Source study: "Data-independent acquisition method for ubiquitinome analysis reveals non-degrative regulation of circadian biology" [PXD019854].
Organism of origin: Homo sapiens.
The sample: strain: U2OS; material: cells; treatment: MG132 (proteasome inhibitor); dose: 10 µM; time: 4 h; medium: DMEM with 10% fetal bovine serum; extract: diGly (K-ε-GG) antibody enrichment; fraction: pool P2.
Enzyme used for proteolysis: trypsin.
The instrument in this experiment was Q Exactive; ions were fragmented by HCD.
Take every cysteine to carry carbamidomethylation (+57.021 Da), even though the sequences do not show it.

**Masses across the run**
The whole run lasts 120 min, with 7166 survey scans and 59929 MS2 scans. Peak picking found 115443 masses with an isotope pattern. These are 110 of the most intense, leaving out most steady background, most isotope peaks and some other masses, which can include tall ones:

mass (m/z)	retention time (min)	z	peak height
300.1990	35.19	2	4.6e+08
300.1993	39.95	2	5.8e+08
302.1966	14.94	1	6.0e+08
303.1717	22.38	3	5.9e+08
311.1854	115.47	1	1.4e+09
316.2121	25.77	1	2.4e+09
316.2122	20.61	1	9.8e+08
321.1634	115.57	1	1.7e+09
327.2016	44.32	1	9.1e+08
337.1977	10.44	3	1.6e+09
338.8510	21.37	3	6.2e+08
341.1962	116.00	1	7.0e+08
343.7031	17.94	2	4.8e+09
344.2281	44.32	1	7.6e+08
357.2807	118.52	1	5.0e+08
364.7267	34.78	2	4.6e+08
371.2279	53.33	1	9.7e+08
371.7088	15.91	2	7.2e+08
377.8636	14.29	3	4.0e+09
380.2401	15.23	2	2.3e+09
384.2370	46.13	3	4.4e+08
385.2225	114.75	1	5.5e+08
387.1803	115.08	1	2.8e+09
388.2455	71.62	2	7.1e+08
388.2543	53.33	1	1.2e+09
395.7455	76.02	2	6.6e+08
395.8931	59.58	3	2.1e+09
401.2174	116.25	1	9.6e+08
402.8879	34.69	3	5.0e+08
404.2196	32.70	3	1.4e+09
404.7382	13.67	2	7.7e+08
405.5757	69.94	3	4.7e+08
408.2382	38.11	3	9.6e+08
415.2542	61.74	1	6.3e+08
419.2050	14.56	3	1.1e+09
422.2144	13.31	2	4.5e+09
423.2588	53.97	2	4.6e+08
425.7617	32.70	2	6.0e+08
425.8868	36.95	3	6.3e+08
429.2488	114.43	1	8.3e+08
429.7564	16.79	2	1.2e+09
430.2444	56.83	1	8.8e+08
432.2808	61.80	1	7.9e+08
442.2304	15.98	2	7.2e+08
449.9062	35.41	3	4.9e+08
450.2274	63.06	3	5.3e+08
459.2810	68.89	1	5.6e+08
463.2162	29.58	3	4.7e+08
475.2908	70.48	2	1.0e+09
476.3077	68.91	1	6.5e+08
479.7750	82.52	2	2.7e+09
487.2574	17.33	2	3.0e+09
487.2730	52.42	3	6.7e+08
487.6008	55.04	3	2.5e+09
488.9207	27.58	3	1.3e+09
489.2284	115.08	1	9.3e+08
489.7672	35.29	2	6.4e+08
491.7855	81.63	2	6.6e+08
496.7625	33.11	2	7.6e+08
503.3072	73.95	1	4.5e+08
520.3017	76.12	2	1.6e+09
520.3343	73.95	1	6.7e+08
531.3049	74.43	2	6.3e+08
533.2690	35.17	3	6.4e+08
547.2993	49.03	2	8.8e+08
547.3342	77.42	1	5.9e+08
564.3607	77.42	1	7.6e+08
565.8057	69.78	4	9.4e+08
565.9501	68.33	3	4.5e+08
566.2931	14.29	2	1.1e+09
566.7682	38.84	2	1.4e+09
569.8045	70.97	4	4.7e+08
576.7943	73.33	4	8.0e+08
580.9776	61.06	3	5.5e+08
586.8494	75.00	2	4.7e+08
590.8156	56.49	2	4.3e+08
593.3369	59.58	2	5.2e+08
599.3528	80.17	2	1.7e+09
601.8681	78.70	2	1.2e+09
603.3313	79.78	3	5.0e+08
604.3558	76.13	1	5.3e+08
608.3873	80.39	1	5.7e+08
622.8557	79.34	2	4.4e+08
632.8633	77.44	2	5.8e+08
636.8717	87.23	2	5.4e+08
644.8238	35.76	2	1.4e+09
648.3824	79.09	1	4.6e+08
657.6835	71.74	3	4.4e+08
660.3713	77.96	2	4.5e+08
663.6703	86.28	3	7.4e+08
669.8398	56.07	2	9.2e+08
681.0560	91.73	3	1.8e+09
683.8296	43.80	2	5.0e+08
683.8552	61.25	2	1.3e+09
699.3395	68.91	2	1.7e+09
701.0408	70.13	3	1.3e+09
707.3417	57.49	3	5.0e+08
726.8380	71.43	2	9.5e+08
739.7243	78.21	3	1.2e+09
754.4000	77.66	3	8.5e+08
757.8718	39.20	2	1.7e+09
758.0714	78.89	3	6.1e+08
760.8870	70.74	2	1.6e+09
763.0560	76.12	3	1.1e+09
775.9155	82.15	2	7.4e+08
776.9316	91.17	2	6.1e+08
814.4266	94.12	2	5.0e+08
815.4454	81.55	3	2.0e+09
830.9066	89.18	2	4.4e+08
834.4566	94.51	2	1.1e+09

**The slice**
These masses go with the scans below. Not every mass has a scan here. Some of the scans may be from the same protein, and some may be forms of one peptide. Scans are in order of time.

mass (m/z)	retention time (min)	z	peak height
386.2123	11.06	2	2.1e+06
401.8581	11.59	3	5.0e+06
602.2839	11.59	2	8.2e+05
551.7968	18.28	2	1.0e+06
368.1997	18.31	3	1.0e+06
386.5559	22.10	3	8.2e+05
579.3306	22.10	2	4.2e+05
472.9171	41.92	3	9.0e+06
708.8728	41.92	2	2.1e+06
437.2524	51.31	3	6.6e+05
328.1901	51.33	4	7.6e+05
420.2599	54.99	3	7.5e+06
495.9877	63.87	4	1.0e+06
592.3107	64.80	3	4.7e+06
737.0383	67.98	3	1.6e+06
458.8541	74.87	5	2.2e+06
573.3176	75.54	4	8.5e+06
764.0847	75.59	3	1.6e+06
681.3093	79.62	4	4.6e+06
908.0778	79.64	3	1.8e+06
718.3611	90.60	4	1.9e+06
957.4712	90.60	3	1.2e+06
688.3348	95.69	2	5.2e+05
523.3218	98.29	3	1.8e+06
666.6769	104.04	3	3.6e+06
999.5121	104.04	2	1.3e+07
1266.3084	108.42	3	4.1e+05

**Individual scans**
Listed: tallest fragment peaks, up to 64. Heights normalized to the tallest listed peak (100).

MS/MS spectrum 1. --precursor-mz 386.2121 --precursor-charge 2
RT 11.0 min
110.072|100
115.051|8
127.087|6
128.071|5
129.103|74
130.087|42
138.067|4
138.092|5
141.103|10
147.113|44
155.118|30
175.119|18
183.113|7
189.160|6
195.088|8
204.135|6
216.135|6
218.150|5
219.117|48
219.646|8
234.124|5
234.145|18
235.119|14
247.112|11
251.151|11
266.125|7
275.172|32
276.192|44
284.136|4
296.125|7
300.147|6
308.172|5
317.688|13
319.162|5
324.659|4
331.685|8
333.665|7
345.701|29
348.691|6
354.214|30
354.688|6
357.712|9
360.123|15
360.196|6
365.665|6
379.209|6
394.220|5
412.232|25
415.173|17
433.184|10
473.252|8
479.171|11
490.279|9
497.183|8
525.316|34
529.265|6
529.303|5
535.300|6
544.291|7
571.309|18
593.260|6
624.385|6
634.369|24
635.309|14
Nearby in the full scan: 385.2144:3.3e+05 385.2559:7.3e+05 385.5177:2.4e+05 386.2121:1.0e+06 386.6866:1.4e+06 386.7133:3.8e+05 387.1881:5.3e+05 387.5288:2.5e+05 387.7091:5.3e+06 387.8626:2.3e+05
Best hit: M(+15.99)VLHGAK - confident
Explained peaks: 110.072 imm H, 129.103 y1-H2O, 130.087 y1-NH3, 147.113 y1, 183.113 b2-CH4SO, 218.150 y2, 219.117 a2, 247.112 b2, 266.125 internal-HGA, 275.172 y3, 308.172 internal-LHG, 354.214 p-CH4SO++, 360.196 b3, 379.209 internal-LHGA, 394.220 y4-H2O, 412.232 y4, 490.279 b5-CH4SO, 525.316 y5, 624.385 y6

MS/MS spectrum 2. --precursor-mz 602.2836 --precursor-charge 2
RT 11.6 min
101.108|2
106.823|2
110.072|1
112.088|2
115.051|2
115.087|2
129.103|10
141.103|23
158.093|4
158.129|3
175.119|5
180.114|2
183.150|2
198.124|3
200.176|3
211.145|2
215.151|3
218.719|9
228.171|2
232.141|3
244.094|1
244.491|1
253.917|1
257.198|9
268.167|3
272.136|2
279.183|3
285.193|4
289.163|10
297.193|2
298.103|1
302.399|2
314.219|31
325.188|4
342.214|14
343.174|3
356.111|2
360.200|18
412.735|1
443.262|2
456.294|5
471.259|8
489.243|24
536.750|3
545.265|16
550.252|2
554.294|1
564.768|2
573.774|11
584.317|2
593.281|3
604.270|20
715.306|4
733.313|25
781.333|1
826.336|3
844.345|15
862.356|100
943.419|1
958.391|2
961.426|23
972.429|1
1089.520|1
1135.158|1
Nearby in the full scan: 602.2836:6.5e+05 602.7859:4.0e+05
Best hit: K(+114.04)VEEDEAGGR - confident
Explained peaks: 112.088 imm R-NH3, 115.051 internal-GG, 158.093 y1-NH3, 175.119 y1, 215.151 a1, 232.141 y2, 272.136 y3-NH3, 289.163 y3, 314.219 a2, 325.188 b2-NH3, 342.214 b2, 343.174 y4-NH3, 360.200 y4, 443.262 a3, 471.259 b3, 489.243 y5, 593.281 p-H2O++, 604.270 y6, 715.306 y7-H2O, 733.313 y7, 844.345 y8-H2O, 862.356 y8, 943.419 y9-H2O, 961.426 y9, 972.429 b8

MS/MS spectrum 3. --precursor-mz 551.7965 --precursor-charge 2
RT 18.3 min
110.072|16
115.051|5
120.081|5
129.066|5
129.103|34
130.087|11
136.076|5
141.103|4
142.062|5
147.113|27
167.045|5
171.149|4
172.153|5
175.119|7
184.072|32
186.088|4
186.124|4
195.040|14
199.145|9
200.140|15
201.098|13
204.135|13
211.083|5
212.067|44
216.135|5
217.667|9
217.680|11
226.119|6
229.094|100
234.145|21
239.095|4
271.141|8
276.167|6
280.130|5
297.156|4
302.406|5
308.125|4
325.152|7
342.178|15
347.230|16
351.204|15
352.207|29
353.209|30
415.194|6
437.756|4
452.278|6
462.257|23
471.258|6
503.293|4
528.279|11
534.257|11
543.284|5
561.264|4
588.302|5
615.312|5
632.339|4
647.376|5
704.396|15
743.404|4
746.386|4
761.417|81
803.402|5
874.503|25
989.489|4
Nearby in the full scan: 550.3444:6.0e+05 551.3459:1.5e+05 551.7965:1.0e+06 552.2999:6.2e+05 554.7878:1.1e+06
Best hit: NNIGK(+114.04)DLSK - confident
Explained peaks: 129.103 y1-H2O, 130.087 y1-NH3, 147.113 y1, 201.098 a2, 211.083 b2-H2O, 212.067 b2-NH3, 216.135 y2-H2O, 229.094 b2, 234.145 y2, 325.152 b3-NH3, 342.178 b3, 347.230 y3, 415.194 internal-GK(+114.04)D, 437.756 y7++, 462.257 y4, 471.258 internal-K(+114.04)DL, 528.279 internal-IGK(+114.04)D, 543.284 p-NH3++, 704.396 y5, 743.404 y6-H2O, 761.417 y6, 874.503 y7

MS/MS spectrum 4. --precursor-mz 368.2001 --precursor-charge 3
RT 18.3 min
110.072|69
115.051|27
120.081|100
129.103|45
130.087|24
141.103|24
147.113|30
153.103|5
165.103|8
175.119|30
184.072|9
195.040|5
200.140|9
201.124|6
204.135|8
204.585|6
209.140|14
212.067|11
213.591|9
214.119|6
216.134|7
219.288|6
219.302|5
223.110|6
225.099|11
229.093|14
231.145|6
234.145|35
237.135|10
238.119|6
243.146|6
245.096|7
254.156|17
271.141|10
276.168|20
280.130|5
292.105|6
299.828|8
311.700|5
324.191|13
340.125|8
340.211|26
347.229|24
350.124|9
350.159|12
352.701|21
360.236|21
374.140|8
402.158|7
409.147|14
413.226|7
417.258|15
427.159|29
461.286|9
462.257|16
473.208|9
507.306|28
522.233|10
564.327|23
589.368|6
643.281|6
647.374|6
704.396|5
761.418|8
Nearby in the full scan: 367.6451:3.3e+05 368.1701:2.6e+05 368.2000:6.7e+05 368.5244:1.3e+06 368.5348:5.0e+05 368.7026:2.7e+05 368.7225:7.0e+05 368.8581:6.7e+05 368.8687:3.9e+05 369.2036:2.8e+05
The same neutral mass as scan 3, in a different charge state and at about the same time. Recurring here: scan 3's b2, y1, y2, y3, y4, y5 and y6.
Best hit: NNIGK(+114.04)DLSK - confident
Explained peaks: 129.103 y1-H2O, 130.087 y1-NH3, 147.113 y1, 212.067 b2-NH3, 216.134 y2-H2O, 229.093 b2, 234.145 y2, 347.229 y3, 352.701 y5++, 462.257 y4, 704.396 y5, 761.418 y6

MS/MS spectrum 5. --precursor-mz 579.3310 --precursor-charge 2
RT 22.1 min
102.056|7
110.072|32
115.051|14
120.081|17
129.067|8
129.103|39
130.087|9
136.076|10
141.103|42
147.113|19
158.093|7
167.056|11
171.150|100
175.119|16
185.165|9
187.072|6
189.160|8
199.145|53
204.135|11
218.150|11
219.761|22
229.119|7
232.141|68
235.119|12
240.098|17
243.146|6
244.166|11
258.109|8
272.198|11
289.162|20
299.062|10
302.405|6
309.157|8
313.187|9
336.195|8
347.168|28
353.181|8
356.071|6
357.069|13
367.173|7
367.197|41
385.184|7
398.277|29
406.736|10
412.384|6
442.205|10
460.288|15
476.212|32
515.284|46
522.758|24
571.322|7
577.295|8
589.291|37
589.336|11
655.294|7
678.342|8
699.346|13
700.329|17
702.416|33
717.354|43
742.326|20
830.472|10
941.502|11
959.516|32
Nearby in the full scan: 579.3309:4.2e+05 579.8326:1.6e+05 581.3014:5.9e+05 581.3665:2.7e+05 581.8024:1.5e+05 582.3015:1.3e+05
Best hit: VVEQLEK(+114.04)AK - confident
Explained peaks: 102.056 imm E, 129.103 y1-H2O, 130.087 y1-NH3, 147.113 y1, 171.150 a2, 199.145 b2, 218.150 y2, 406.736 y6-H2O++, 460.288 y3, 571.322 y4-H2O, 589.336 y4, 702.416 y5, 830.472 y6, 941.502 y7-H2O, 959.516 y7

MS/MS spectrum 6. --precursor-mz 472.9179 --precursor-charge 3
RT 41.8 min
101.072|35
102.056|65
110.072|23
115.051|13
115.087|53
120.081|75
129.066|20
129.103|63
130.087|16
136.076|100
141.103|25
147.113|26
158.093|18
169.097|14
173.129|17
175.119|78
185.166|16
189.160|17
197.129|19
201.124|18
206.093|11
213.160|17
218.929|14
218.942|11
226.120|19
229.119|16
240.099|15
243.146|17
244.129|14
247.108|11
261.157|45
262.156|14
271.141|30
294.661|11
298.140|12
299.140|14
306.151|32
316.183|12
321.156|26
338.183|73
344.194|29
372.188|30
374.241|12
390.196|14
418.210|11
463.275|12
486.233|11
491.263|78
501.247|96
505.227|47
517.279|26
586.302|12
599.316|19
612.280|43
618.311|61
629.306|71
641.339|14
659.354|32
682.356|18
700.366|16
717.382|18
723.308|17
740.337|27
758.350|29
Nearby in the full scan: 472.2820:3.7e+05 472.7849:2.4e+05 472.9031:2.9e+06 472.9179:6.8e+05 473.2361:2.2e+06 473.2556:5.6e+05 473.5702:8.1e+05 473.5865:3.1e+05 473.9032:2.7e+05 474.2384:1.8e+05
Best hit: GK(+114.04)ADLTVLDENK - confident
Explained peaks: 102.056 imm E, 129.103 y1-H2O, 130.087 y1-NH3, 147.113 y1, 243.146 y2-H2O, 244.129 y2-NH3, 261.157 y2, 372.188 y3-H2O, 390.196 y3, 486.233 b4, 505.227 y4, 599.316 b5, 618.311 y5, 682.356 b6-H2O, 700.366 b6, 717.382 y6

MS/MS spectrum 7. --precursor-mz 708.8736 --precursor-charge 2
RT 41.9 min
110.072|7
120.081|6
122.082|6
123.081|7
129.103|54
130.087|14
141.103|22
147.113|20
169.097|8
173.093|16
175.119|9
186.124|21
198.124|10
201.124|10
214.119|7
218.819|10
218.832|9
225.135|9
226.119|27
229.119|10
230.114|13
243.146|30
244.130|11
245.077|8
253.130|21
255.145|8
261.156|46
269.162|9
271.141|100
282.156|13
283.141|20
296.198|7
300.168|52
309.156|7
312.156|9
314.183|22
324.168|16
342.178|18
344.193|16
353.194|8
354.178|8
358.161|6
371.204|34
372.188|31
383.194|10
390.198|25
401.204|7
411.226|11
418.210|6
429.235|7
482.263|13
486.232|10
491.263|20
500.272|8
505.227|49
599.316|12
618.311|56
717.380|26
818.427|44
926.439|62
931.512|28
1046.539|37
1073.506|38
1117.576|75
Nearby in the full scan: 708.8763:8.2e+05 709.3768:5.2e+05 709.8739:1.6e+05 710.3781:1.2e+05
Same neutral mass as scan 6, at another charge and at about the same time. Shared peaks include that scan's b4, b5, y1, y2, y3, y4, y5 and y6.
Best hit: GK(+114.04)ADLTVLDENK - confident
Explained peaks: 129.103 y1-H2O, 130.087 y1-NH3, 147.113 y1, 201.124 internal-TV, 229.119 internal-DL, 243.146 y2-H2O, 244.130 y2-NH3, 245.077 internal-DE, 261.156 y2, 282.156 b2-H2O, 283.141 b2-NH3, 300.168 b2, 314.183 internal-K(+114.04)A, 353.194 b3-H2O, 354.178 b3-NH3, 358.161 internal-LDE, 371.204 b3, 372.188 y3-H2O, 390.198 y3, 401.204 y7-NH3++, 429.235 internal-DLTV, 486.232 b4, 505.227 y4, 599.316 b5, 618.311 y5, 717.380 y6, 818.427 y7, 931.512 y8, 1046.539 y9, 1117.576 y10

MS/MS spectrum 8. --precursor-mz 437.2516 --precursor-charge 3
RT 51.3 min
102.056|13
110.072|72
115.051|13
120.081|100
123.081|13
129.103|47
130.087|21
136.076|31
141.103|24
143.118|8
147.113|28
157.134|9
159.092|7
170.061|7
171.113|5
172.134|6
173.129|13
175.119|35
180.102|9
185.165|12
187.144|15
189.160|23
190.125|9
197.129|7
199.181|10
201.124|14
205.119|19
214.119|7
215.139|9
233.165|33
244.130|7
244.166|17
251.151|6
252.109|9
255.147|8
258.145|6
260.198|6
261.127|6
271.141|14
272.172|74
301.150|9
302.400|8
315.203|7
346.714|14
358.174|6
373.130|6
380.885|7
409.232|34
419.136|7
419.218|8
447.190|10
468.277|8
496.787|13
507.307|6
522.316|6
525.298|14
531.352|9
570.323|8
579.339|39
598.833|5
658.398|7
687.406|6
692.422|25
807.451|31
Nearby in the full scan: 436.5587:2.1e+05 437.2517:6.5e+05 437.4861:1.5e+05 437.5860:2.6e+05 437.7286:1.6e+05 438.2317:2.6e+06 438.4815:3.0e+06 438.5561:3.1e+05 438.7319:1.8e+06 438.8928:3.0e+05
Best hit: LFK(+114.04)DLGLHPR - confident
Explained peaks: 110.072 imm H, 120.081 imm F, 143.118 internal-LG-CO, 171.113 internal-LG, 175.119 y1, 205.119 y3++, 233.165 a2, 251.151 internal-LH, 255.147 y2-NH3, 272.172 y2, 301.150 b4-NH3++, 346.714 y6++, 358.174 internal-K(+114.04)D, 409.232 y3, 522.316 y4, 525.298 y8++, 579.339 y5, 598.833 y9++, 692.422 y6, 807.451 y7

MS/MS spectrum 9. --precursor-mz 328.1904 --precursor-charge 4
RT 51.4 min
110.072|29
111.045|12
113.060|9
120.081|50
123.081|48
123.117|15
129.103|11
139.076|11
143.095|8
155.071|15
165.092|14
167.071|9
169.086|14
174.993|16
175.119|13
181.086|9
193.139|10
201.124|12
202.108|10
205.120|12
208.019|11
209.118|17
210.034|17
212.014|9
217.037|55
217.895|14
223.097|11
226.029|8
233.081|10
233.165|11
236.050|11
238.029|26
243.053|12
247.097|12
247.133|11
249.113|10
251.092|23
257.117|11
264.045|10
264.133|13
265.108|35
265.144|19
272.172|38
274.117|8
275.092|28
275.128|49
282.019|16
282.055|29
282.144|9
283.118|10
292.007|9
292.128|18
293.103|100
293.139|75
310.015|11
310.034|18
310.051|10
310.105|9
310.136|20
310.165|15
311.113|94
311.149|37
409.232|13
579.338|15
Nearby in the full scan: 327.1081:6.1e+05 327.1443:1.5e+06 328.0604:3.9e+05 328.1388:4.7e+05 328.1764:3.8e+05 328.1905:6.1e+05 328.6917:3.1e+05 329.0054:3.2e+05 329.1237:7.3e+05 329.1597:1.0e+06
The same neutral mass as scan 8, at another charge and at about the same time. Recurring here: that scan's y1, y2, y3, y3++ and y5.
Best hit: LFK(+114.04)DLGLHPR - probable
Explained peaks: 110.072 imm H, 120.081 imm F, 175.119 y1, 205.120 y3++, 233.165 a2, 272.172 y2, 409.232 y3, 579.338 y5

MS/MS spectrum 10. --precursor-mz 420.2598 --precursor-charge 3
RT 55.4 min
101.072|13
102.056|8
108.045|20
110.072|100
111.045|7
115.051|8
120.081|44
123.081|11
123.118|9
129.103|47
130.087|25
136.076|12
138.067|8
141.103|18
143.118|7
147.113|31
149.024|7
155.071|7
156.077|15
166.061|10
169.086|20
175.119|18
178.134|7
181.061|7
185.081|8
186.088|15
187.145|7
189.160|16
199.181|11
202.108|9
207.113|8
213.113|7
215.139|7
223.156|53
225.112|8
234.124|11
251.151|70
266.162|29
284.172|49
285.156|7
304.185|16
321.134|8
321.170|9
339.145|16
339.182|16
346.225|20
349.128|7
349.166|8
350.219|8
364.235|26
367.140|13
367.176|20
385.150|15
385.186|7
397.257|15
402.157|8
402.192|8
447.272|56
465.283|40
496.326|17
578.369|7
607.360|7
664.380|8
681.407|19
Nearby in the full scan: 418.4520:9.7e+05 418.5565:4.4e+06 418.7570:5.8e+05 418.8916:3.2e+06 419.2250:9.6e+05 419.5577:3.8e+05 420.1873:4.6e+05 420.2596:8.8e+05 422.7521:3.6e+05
Best hit: HIITLGQVIHK - confident
Explained peaks: 101.072 imm Q, 110.072 imm H, 129.103 y1-H2O, 130.087 y1-NH3, 147.113 y1, 186.088 internal-GQ, 187.145 internal-IT-CO, 215.139 internal-IT, 223.156 a2, 251.151 b2, 266.162 y2-H2O, 284.172 y2, 285.156 internal-GQV, 304.185 y5-NH3++, 346.225 b3-H2O, 350.219 internal-VIH, 364.235 b3, 397.257 y3, 447.272 b4-H2O, 465.283 b4, 496.326 y4, 578.369 b5, 607.360 y5-NH3, 664.380 y6-NH3, 681.407 y6

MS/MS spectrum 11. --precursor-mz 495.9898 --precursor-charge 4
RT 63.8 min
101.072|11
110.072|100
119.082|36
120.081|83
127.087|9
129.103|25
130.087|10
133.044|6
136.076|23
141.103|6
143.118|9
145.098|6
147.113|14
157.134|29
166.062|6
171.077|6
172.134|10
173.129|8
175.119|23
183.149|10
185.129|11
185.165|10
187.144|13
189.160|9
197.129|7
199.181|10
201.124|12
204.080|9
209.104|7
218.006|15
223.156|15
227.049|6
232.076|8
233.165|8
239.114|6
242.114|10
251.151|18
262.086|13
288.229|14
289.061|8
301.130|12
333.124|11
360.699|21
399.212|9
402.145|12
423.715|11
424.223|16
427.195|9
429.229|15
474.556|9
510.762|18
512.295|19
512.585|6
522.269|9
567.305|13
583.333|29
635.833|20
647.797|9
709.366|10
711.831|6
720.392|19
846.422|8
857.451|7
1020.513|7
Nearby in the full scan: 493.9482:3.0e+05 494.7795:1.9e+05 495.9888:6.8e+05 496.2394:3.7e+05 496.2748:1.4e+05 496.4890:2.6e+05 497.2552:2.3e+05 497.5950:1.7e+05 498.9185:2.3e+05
Best hit: HTTSIFDDFAHYEK(+114.04)R - probable
Explained peaks: 110.072 imm H, 120.081 imm F, 136.076 imm Y, 175.119 y1, 239.114 b2, 423.715 y5++, 427.195 b4, 522.269 b5-H2O, 647.797 y9++, 709.366 y4, 846.422 y5

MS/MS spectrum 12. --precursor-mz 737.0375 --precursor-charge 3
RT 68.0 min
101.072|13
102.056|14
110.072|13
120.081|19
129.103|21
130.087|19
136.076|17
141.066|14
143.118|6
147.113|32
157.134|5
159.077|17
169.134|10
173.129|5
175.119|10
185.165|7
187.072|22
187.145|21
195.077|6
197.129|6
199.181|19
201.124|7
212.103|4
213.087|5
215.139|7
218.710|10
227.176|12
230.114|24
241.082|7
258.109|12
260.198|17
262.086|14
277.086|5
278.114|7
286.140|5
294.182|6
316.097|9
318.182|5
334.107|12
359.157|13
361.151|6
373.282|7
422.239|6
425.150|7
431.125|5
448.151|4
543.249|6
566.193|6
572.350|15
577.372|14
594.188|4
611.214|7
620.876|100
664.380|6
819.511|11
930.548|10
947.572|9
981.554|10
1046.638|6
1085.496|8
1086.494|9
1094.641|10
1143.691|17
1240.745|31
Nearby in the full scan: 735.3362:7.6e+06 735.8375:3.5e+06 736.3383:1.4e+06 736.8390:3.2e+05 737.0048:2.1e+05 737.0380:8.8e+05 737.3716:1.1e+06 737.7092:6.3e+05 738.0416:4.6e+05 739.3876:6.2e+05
Best hit: GEM(+15.99)NYTQEPPVQK(+114.04)GFLLK - confident
Explained peaks: 101.072 imm Q, 102.056 imm E, 120.081 imm F, 129.103 y1-H2O, 130.087 y1-NH3, 136.076 imm Y, 147.113 y1, 159.077 a2, 169.134 internal-PV-CO, 187.072 b2, 187.145 y3++, 197.129 internal-PV, 199.181 internal-LL-CO, 212.103 internal-TQ-H2O, 227.176 internal-LL, 230.114 internal-TQ, 258.109 internal-QE, 260.198 y2, 262.086 internal-M(+15.99)N, 277.086 internal-EM(+15.99), 278.114 internal-NY, 294.182 internal-PPV, 316.097 b3-H2O, 318.182 internal-GFL, 334.107 b3, 359.157 internal-TQE, 373.282 y3, 422.239 internal-PPVQ, 425.150 internal-M(+15.99)NY, 431.125 b4-NH3, 448.151 b4, 572.350 y9++, 577.372 y5, 594.188 b5-NH3, 611.214 b5, 620.876 y10++, 664.380 internal-PPVQK(+114.04), 819.511 y6, 930.548 y7-NH3, 947.572 y7, 1046.638 y8, 1143.691 y9, 1240.745 y10

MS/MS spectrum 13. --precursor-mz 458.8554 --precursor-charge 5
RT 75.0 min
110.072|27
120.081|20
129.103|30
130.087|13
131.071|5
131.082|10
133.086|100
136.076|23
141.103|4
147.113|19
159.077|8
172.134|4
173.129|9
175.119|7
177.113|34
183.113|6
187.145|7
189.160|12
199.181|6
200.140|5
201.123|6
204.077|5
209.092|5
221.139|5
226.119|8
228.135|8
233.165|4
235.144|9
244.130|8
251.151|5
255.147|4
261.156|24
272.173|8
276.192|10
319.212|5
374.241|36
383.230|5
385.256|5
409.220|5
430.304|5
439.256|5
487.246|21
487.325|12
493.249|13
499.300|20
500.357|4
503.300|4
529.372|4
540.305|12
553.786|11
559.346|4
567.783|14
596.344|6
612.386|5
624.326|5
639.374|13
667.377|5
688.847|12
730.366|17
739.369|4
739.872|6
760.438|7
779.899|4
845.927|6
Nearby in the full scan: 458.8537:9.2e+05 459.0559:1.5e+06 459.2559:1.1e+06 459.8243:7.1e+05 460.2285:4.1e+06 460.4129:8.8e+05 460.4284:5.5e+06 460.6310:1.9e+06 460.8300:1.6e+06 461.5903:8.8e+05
Best hit: SALHHAVHSGHLETVNLLLNK - confident
Explained peaks: 110.072 imm H, 129.103 y1-H2O, 130.087 y1-NH3, 131.082 y2++, 147.113 y1, 159.077 b2, 244.130 y2-NH3, 261.156 y2, 374.241 y3, 409.220 b4, 487.325 y4, 493.249 b14+++, 567.783 b11++, 624.326 b12++, 667.377 y12-NH3++, 688.847 b13++, 730.366 b14-H2O++, 739.369 b14++, 739.872 b14++ M+1, 779.899 b15-H2O++, 845.927 b16++

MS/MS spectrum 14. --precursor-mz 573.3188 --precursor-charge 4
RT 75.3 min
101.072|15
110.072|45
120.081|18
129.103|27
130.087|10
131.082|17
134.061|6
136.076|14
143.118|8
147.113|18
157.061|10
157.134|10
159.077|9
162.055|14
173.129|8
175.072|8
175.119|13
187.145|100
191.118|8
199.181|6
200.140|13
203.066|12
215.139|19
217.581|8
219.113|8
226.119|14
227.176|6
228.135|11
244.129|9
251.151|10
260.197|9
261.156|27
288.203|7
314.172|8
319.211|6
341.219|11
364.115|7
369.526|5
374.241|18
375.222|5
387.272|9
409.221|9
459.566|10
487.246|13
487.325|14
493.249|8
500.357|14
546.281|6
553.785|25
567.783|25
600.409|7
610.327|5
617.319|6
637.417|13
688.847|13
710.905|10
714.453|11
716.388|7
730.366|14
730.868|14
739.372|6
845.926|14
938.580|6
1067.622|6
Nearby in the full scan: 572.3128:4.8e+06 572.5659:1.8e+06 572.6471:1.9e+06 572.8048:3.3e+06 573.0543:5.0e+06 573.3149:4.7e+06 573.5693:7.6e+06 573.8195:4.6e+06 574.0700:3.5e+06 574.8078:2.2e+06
The same neutral mass as scan 13, at another charge and at about the same time. Shared peaks include that scan's b14++, b14+++, b16++, y1, y2, y2++, y3 and y4.
Best hit: SALHHAVHSGHLETVNLLLNK - confident
Explained peaks: 110.072 imm H, 129.103 y1-H2O, 130.087 y1-NH3, 131.082 y2++, 147.113 y1, 159.077 b2, 244.129 y2-NH3, 261.156 y2, 341.219 internal-NLL, 374.241 y3, 409.221 b4, 459.566 b13+++, 487.325 y4, 493.249 b14+++, 546.281 b5, 567.783 b11++, 600.409 y5, 617.319 b6, 688.847 b13++, 714.453 y6, 716.388 b7, 730.366 b14-H2O++, 730.868 b14-H2O++ M+1, 739.372 b14++, 845.926 b16++

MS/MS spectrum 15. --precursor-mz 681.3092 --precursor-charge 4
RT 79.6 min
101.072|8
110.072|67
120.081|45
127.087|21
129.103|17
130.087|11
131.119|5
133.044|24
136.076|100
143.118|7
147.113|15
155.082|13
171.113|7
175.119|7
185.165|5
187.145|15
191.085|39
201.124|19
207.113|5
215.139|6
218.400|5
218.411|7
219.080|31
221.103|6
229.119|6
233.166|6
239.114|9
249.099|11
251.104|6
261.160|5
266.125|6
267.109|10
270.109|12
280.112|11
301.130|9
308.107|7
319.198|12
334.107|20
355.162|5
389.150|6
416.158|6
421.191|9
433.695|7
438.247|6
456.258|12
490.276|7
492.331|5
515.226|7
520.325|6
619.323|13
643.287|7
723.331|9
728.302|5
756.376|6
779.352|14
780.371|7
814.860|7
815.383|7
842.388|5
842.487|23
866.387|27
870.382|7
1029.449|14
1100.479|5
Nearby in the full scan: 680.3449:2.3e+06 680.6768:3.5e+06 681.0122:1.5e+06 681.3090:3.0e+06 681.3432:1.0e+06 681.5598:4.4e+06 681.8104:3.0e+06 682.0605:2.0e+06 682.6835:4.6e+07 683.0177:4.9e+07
Best hit: M(+15.99)ADLCFLVQHYDLAYSCYHTAK - confident
Explained peaks: 101.072 imm Q, 110.072 imm H, 120.081 imm F, 129.103 y1-H2O, 130.087 y1-NH3, 133.044 imm C(cam), 136.076 imm Y, 147.113 y1, 155.082 b2-CH4SO, 191.085 a2, 201.124 y2-NH3, 207.113 y5+++, 219.080 b2, 221.103 internal-HT-H2O, 229.119 internal-DL, 233.166 internal-FL-CO, 239.114 internal-HT, 251.104 internal-YS, 261.160 internal-FL, 266.125 internal-QH, 270.109 b3-CH4SO, 280.112 internal-CF-CO, 301.130 internal-HY, 308.107 internal-CF, 319.198 y3, 334.107 b3, 389.150 internal-DLC, 416.158 internal-HYD, 421.191 internal-LCF, 433.695 y7++, 438.247 y4-H2O, 456.258 y4, 515.226 y8++, 619.323 y5, 779.352 y6, 814.860 y13++, 866.387 y7, 870.382 y14-NH3++, 1029.449 y8, 1100.479 y9

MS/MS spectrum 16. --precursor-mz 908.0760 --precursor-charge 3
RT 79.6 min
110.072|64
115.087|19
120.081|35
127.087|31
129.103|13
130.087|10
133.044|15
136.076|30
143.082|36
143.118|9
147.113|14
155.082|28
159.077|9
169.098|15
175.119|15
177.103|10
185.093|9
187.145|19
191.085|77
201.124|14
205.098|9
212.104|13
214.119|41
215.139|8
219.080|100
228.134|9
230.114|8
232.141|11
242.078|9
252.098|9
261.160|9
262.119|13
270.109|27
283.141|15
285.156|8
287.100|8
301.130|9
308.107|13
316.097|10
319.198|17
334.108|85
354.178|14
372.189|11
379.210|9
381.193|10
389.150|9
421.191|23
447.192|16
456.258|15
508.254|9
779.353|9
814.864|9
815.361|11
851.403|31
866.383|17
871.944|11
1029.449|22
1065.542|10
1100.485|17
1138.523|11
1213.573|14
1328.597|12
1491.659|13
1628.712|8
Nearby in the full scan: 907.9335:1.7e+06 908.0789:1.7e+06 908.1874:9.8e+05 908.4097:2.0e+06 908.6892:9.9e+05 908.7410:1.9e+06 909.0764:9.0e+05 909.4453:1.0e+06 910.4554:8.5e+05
Same neutral mass as scan 15, at another charge and at about the same time. The peaks in common include scan 15's y1, y3, y4, y6, y7, y8, y9 and y13++.
Best hit: M(+15.99)ADLCFLVQHYDLAYSCYHTAK - confident
Explained peaks: 110.072 imm H, 120.081 imm F, 129.103 y1-H2O, 130.087 y1-NH3, 133.044 imm C(cam), 136.076 imm Y, 147.113 y1, 155.082 b2-CH4SO, 191.085 a2, 201.124 y2-NH3, 219.080 b2, 228.134 internal-VQ, 261.160 internal-FL, 270.109 b3-CH4SO, 301.130 internal-HY, 308.107 internal-CF, 316.097 b3-H2O, 319.198 y3, 334.108 b3, 389.150 internal-DLC, 421.191 internal-LCF, 447.192 b4, 456.258 y4, 779.353 y6, 814.864 y13++, 815.361 y13++ M+1, 866.383 y7, 1029.449 y8, 1100.485 y9, 1138.523 y18++, 1213.573 y10, 1328.597 y11, 1491.659 y12, 1628.712 y13

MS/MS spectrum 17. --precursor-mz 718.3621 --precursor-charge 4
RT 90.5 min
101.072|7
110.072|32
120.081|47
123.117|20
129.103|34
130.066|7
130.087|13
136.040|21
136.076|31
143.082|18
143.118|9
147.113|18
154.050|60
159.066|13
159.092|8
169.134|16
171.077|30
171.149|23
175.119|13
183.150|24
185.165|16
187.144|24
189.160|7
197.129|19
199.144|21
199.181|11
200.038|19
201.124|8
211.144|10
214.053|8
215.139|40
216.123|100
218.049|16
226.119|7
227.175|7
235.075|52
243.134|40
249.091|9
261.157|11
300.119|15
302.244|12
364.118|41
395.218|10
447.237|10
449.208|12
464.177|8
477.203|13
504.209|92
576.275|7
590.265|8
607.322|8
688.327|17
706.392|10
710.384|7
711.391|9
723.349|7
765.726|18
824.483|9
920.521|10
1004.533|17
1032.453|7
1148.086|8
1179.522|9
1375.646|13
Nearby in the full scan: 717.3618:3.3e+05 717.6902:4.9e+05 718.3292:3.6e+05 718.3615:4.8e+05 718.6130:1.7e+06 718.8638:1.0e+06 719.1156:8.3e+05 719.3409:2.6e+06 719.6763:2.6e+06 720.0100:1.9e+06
Best hit: SM(+15.99)EIVPIGTTHVTLPVFGDHFEWNK - confident
Explained peaks: 110.072 imm H, 120.081 imm F, 129.103 y1-H2O, 130.087 y1-NH3, 147.113 y1, 159.092 imm W, 171.077 b2-CH4SO, 235.075 b2, 261.157 y2, 300.119 b3-CH4SO, 364.118 b3, 447.237 y3, 449.208 a4, 477.203 b4, 576.275 b5, 590.265 y9++, 607.322 internal-PIGTTH, 688.327 y11++, 723.349 y5, 765.726 b21+++, 1032.453 y8, 1148.086 b21++, 1179.522 y9, 1375.646 y11

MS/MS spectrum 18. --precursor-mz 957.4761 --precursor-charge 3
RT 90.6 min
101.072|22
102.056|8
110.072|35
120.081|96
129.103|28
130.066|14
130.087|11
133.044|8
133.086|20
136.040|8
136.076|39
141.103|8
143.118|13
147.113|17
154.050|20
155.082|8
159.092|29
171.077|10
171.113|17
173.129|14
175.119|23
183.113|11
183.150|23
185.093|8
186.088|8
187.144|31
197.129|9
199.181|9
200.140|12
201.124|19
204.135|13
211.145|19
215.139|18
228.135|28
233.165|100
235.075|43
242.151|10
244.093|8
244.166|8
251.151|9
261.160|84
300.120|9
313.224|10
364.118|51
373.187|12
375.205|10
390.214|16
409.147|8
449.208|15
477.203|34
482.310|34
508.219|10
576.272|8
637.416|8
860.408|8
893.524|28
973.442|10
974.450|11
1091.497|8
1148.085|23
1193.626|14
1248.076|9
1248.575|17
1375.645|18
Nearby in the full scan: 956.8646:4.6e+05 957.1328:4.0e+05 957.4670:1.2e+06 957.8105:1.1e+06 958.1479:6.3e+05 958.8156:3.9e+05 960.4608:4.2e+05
The same neutral mass as scan 17, in a different charge state and at about the same time. Shared peaks include scan 17's b2, b3, b4, b5, b21++, y1 and y11.
Best hit: SM(+15.99)EIVPIGTTHVTLPVFGDHFEWNK - probable
Explained peaks: 102.056 imm E, 110.072 imm H, 120.081 imm F, 129.103 y1-H2O, 130.087 y1-NH3, 147.113 y1, 159.092 imm W, 171.077 b2-CH4SO, 235.075 b2, 300.120 b3-CH4SO, 364.118 b3, 449.208 a4, 477.203 b4, 508.219 y8-NH3++, 576.272 b5, 860.408 y6, 1148.085 b21++, 1375.645 y11

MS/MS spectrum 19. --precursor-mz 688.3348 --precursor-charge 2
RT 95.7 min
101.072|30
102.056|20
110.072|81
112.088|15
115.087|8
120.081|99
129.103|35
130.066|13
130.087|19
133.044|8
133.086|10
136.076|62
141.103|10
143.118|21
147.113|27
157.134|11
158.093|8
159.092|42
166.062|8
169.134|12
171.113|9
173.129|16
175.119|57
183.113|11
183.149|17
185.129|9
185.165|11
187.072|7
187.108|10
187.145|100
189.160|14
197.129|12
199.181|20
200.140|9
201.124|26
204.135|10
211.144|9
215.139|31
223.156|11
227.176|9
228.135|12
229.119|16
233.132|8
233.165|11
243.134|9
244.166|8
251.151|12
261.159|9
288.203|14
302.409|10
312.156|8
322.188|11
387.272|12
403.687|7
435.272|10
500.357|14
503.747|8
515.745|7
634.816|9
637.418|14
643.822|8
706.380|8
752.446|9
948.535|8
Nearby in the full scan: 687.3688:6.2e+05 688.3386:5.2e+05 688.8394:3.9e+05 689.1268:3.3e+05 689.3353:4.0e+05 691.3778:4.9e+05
Best hit: unknown

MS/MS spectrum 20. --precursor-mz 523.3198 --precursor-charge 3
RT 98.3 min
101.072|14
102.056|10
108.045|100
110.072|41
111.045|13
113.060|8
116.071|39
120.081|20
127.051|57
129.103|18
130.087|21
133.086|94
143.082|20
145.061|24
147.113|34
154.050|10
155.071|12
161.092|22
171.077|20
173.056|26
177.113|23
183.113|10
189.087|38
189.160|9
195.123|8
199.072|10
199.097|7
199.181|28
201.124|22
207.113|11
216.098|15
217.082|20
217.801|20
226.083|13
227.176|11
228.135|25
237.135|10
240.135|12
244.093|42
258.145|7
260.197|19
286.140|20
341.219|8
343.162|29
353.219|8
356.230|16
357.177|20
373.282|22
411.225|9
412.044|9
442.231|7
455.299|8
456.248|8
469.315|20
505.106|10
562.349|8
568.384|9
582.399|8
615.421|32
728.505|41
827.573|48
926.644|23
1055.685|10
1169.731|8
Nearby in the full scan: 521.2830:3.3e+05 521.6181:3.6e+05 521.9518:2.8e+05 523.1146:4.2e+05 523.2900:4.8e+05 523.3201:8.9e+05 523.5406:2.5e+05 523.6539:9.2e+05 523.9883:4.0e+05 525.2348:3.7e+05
Best hit: GDIINEVVLK(+114.04)LLK - confident
Explained peaks: 102.056 imm E, 129.103 y1-H2O, 130.087 y1-NH3, 145.061 a2, 147.113 y1, 173.056 b2, 258.145 a3, 260.197 y2, 286.140 b3, 341.219 internal-IIN, 343.162 internal-NEV, 357.177 internal-INE, 373.282 y3, 442.231 internal-NEVV, 455.299 internal-VLK(+114.04), 456.248 internal-DIIN, 469.315 internal-LK(+114.04)L, 568.384 internal-VLK(+114.04)L, 582.399 internal-LK(+114.04)LL, 615.421 y4, 728.505 y5, 827.573 y6, 926.644 y7, 1055.685 y8, 1169.731 y9

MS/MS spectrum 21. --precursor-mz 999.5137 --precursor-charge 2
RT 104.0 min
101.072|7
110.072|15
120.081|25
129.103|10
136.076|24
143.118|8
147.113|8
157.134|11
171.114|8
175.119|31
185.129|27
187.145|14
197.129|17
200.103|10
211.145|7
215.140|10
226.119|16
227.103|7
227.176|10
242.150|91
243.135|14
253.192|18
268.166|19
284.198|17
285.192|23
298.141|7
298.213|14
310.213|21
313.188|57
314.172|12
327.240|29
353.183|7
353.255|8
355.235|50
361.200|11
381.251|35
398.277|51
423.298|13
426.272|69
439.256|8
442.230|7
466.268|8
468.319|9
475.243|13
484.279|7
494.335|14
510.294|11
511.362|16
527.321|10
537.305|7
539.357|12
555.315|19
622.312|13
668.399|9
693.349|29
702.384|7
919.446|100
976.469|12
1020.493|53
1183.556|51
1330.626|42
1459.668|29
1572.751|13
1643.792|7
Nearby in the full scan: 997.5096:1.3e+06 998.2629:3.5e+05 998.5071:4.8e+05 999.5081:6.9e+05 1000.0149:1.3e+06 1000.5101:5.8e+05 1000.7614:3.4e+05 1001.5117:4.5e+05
Best hit: AGLLALEFYTPEAFNWR - confident
Explained peaks: 101.072 a2, 120.081 imm F, 136.076 imm Y, 143.118 internal-GL-CO, 157.134 internal-LA-CO, 171.114 internal-GL, 175.119 y1, 185.129 internal-LA, 215.140 internal-LE-CO, 227.103 internal-PE, 227.176 internal-LL, 242.150 b3, 243.135 internal-LE, 284.198 internal-GLL, 298.141 internal-PEA, 298.213 internal-LLA, 314.172 internal-ALE, 327.240 a4, 355.235 b4, 361.200 y2, 398.277 a5, 426.272 b5, 475.243 y3, 511.362 a6, 539.357 b6, 622.312 y4, 668.399 b7, 693.349 y5, 919.446 y7, 1020.493 y8, 1183.556 y9, 1330.626 y10, 1459.668 y11, 1572.751 y12, 1643.792 y13

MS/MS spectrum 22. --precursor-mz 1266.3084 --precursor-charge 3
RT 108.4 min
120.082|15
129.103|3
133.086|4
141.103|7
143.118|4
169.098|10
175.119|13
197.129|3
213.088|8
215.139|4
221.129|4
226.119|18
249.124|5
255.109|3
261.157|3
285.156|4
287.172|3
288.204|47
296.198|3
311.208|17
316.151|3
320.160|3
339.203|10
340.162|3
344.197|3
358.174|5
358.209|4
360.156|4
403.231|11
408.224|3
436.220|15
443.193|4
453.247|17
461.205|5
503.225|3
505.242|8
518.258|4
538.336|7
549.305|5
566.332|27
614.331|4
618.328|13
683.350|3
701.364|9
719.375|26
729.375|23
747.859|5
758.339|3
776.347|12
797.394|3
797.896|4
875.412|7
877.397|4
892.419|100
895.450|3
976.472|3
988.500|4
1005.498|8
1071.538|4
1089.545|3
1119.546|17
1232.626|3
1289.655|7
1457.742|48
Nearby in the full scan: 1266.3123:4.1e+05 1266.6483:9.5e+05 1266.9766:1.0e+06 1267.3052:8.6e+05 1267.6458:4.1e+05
Best hit: DK(+114.04)FLTPDFTSLDVLTFAGSGIPAGINIPNYDDLR - probable
Explained peaks: 120.082 imm F, 141.103 internal-PA-CO, 169.098 internal-PA, 175.119 y1, 197.129 internal-LT-H2O, 213.088 internal-PD, 215.139 internal-LT, 221.129 internal-FT-CO, 226.119 internal-PAG, 249.124 internal-FT, 285.156 internal-GIN, 288.204 y2, 316.151 internal-SLD, 320.160 internal-TFA, 339.203 internal-GIPA, 340.162 b2-H2O, 358.174 b2, 360.156 internal-PDF, 403.231 y3, 453.247 internal-PAGIN, 461.205 internal-TPDF, 505.242 b3, 518.258 y4, 566.332 internal-PAGINI, 618.328 b4, 701.364 b5-H2O, 719.375 b5, 729.375 y13++, 747.859 b12++, 797.394 b13++, 797.896 b13++ M+1, 892.419 y7, 895.450 b15-H2O++, 1005.498 y8, 1119.546 y9, 1232.626 y10, 1289.655 y11, 1457.742 y13

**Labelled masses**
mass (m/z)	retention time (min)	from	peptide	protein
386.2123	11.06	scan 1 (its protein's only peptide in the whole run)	M(+15.99)VLHGAK	EMC8 (rests on one peptide)
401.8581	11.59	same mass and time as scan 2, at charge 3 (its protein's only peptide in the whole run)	K(+114.04)VEEDEAGGR	UFD1 (rests on one peptide)
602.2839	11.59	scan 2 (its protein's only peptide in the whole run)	K(+114.04)VEEDEAGGR	UFD1 (rests on one peptide)
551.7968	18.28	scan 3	NNIGK(+114.04)DLSK	OSBPL3 (or a close relative)
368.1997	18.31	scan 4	NNIGK(+114.04)DLSK	OSBPL3 (or a close relative)
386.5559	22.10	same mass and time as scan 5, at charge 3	VVEQLEK(+114.04)AK	DPP3
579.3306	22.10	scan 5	VVEQLEK(+114.04)AK	DPP3
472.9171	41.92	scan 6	GK(+114.04)ADLTVLDENK	ANKRD52
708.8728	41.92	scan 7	GK(+114.04)ADLTVLDENK	ANKRD52
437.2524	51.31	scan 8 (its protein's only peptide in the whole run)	LFK(+114.04)DLGLHPR	DIP2C (rests on one peptide)
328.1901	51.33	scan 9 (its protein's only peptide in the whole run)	LFK(+114.04)DLGLHPR	DIP2C (rests on one peptide)
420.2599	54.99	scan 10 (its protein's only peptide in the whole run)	HIITLGQVIHK	MLKL (rests on one peptide)
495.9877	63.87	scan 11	HTTSIFDDFAHYEK(+114.04)R	YTHDF1 (or a close relative)
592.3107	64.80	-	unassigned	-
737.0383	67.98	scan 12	GEM(+15.99)NYTQEPPVQK(+114.04)GFLLK	OSBPL3
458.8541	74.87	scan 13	SALHHAVHSGHLETVNLLLNK	ANKRD52
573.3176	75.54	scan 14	SALHHAVHSGHLETVNLLLNK	ANKRD52
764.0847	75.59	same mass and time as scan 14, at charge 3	SALHHAVHSGHLETVNLLLNK	ANKRD52
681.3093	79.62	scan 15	M(+15.99)ADLCFLVQHYDLAYSCYHTAK	TRAPPC8
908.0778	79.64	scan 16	M(+15.99)ADLCFLVQHYDLAYSCYHTAK	TRAPPC8
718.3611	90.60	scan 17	SM(+15.99)EIVPIGTTHVTLPVFGDHFEWNK	OSBPL3
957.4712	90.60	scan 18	SM(+15.99)EIVPIGTTHVTLPVFGDHFEWNK	OSBPL3
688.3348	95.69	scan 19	unassigned	-
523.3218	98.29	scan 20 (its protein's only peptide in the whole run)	GDIINEVVLK(+114.04)LLK	TOR3A (rests on one peptide)
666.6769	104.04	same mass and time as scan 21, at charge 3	AGLLALEFYTPEAFNWR	DPP3
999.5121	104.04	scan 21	AGLLALEFYTPEAFNWR	DPP3
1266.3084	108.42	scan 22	DK(+114.04)FLTPDFTSLDVLTFAGSGIPAGINIPNYDDLR	DPP3

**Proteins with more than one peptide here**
- Scans 3, 4, 12, 17 and 18: 3 peptides of Oxysterol-binding protein-related protein 3 (OSBPL3, Q9H4L5). These scans cover residues 43-60, 534-542 and 661-685 of its 887 residues. 1 of the peptides could also come from a close relative.
- Scans 5, 21 and 22: 3 peptides of Dipeptidyl peptidase 3 (DPP3, Q9NY33). These scans cover residues 258-266, 366-399 and 549-565 of its 737 residues.
- Scans 6, 7, 13 and 14: 2 peptides of Serine/threonine-protein phosphatase 6 regulatory ankyrin repeat subunit C (ANKRD52, Q8NB46). These scans cover residues 142-162 and 914-925 of its 1076 residues.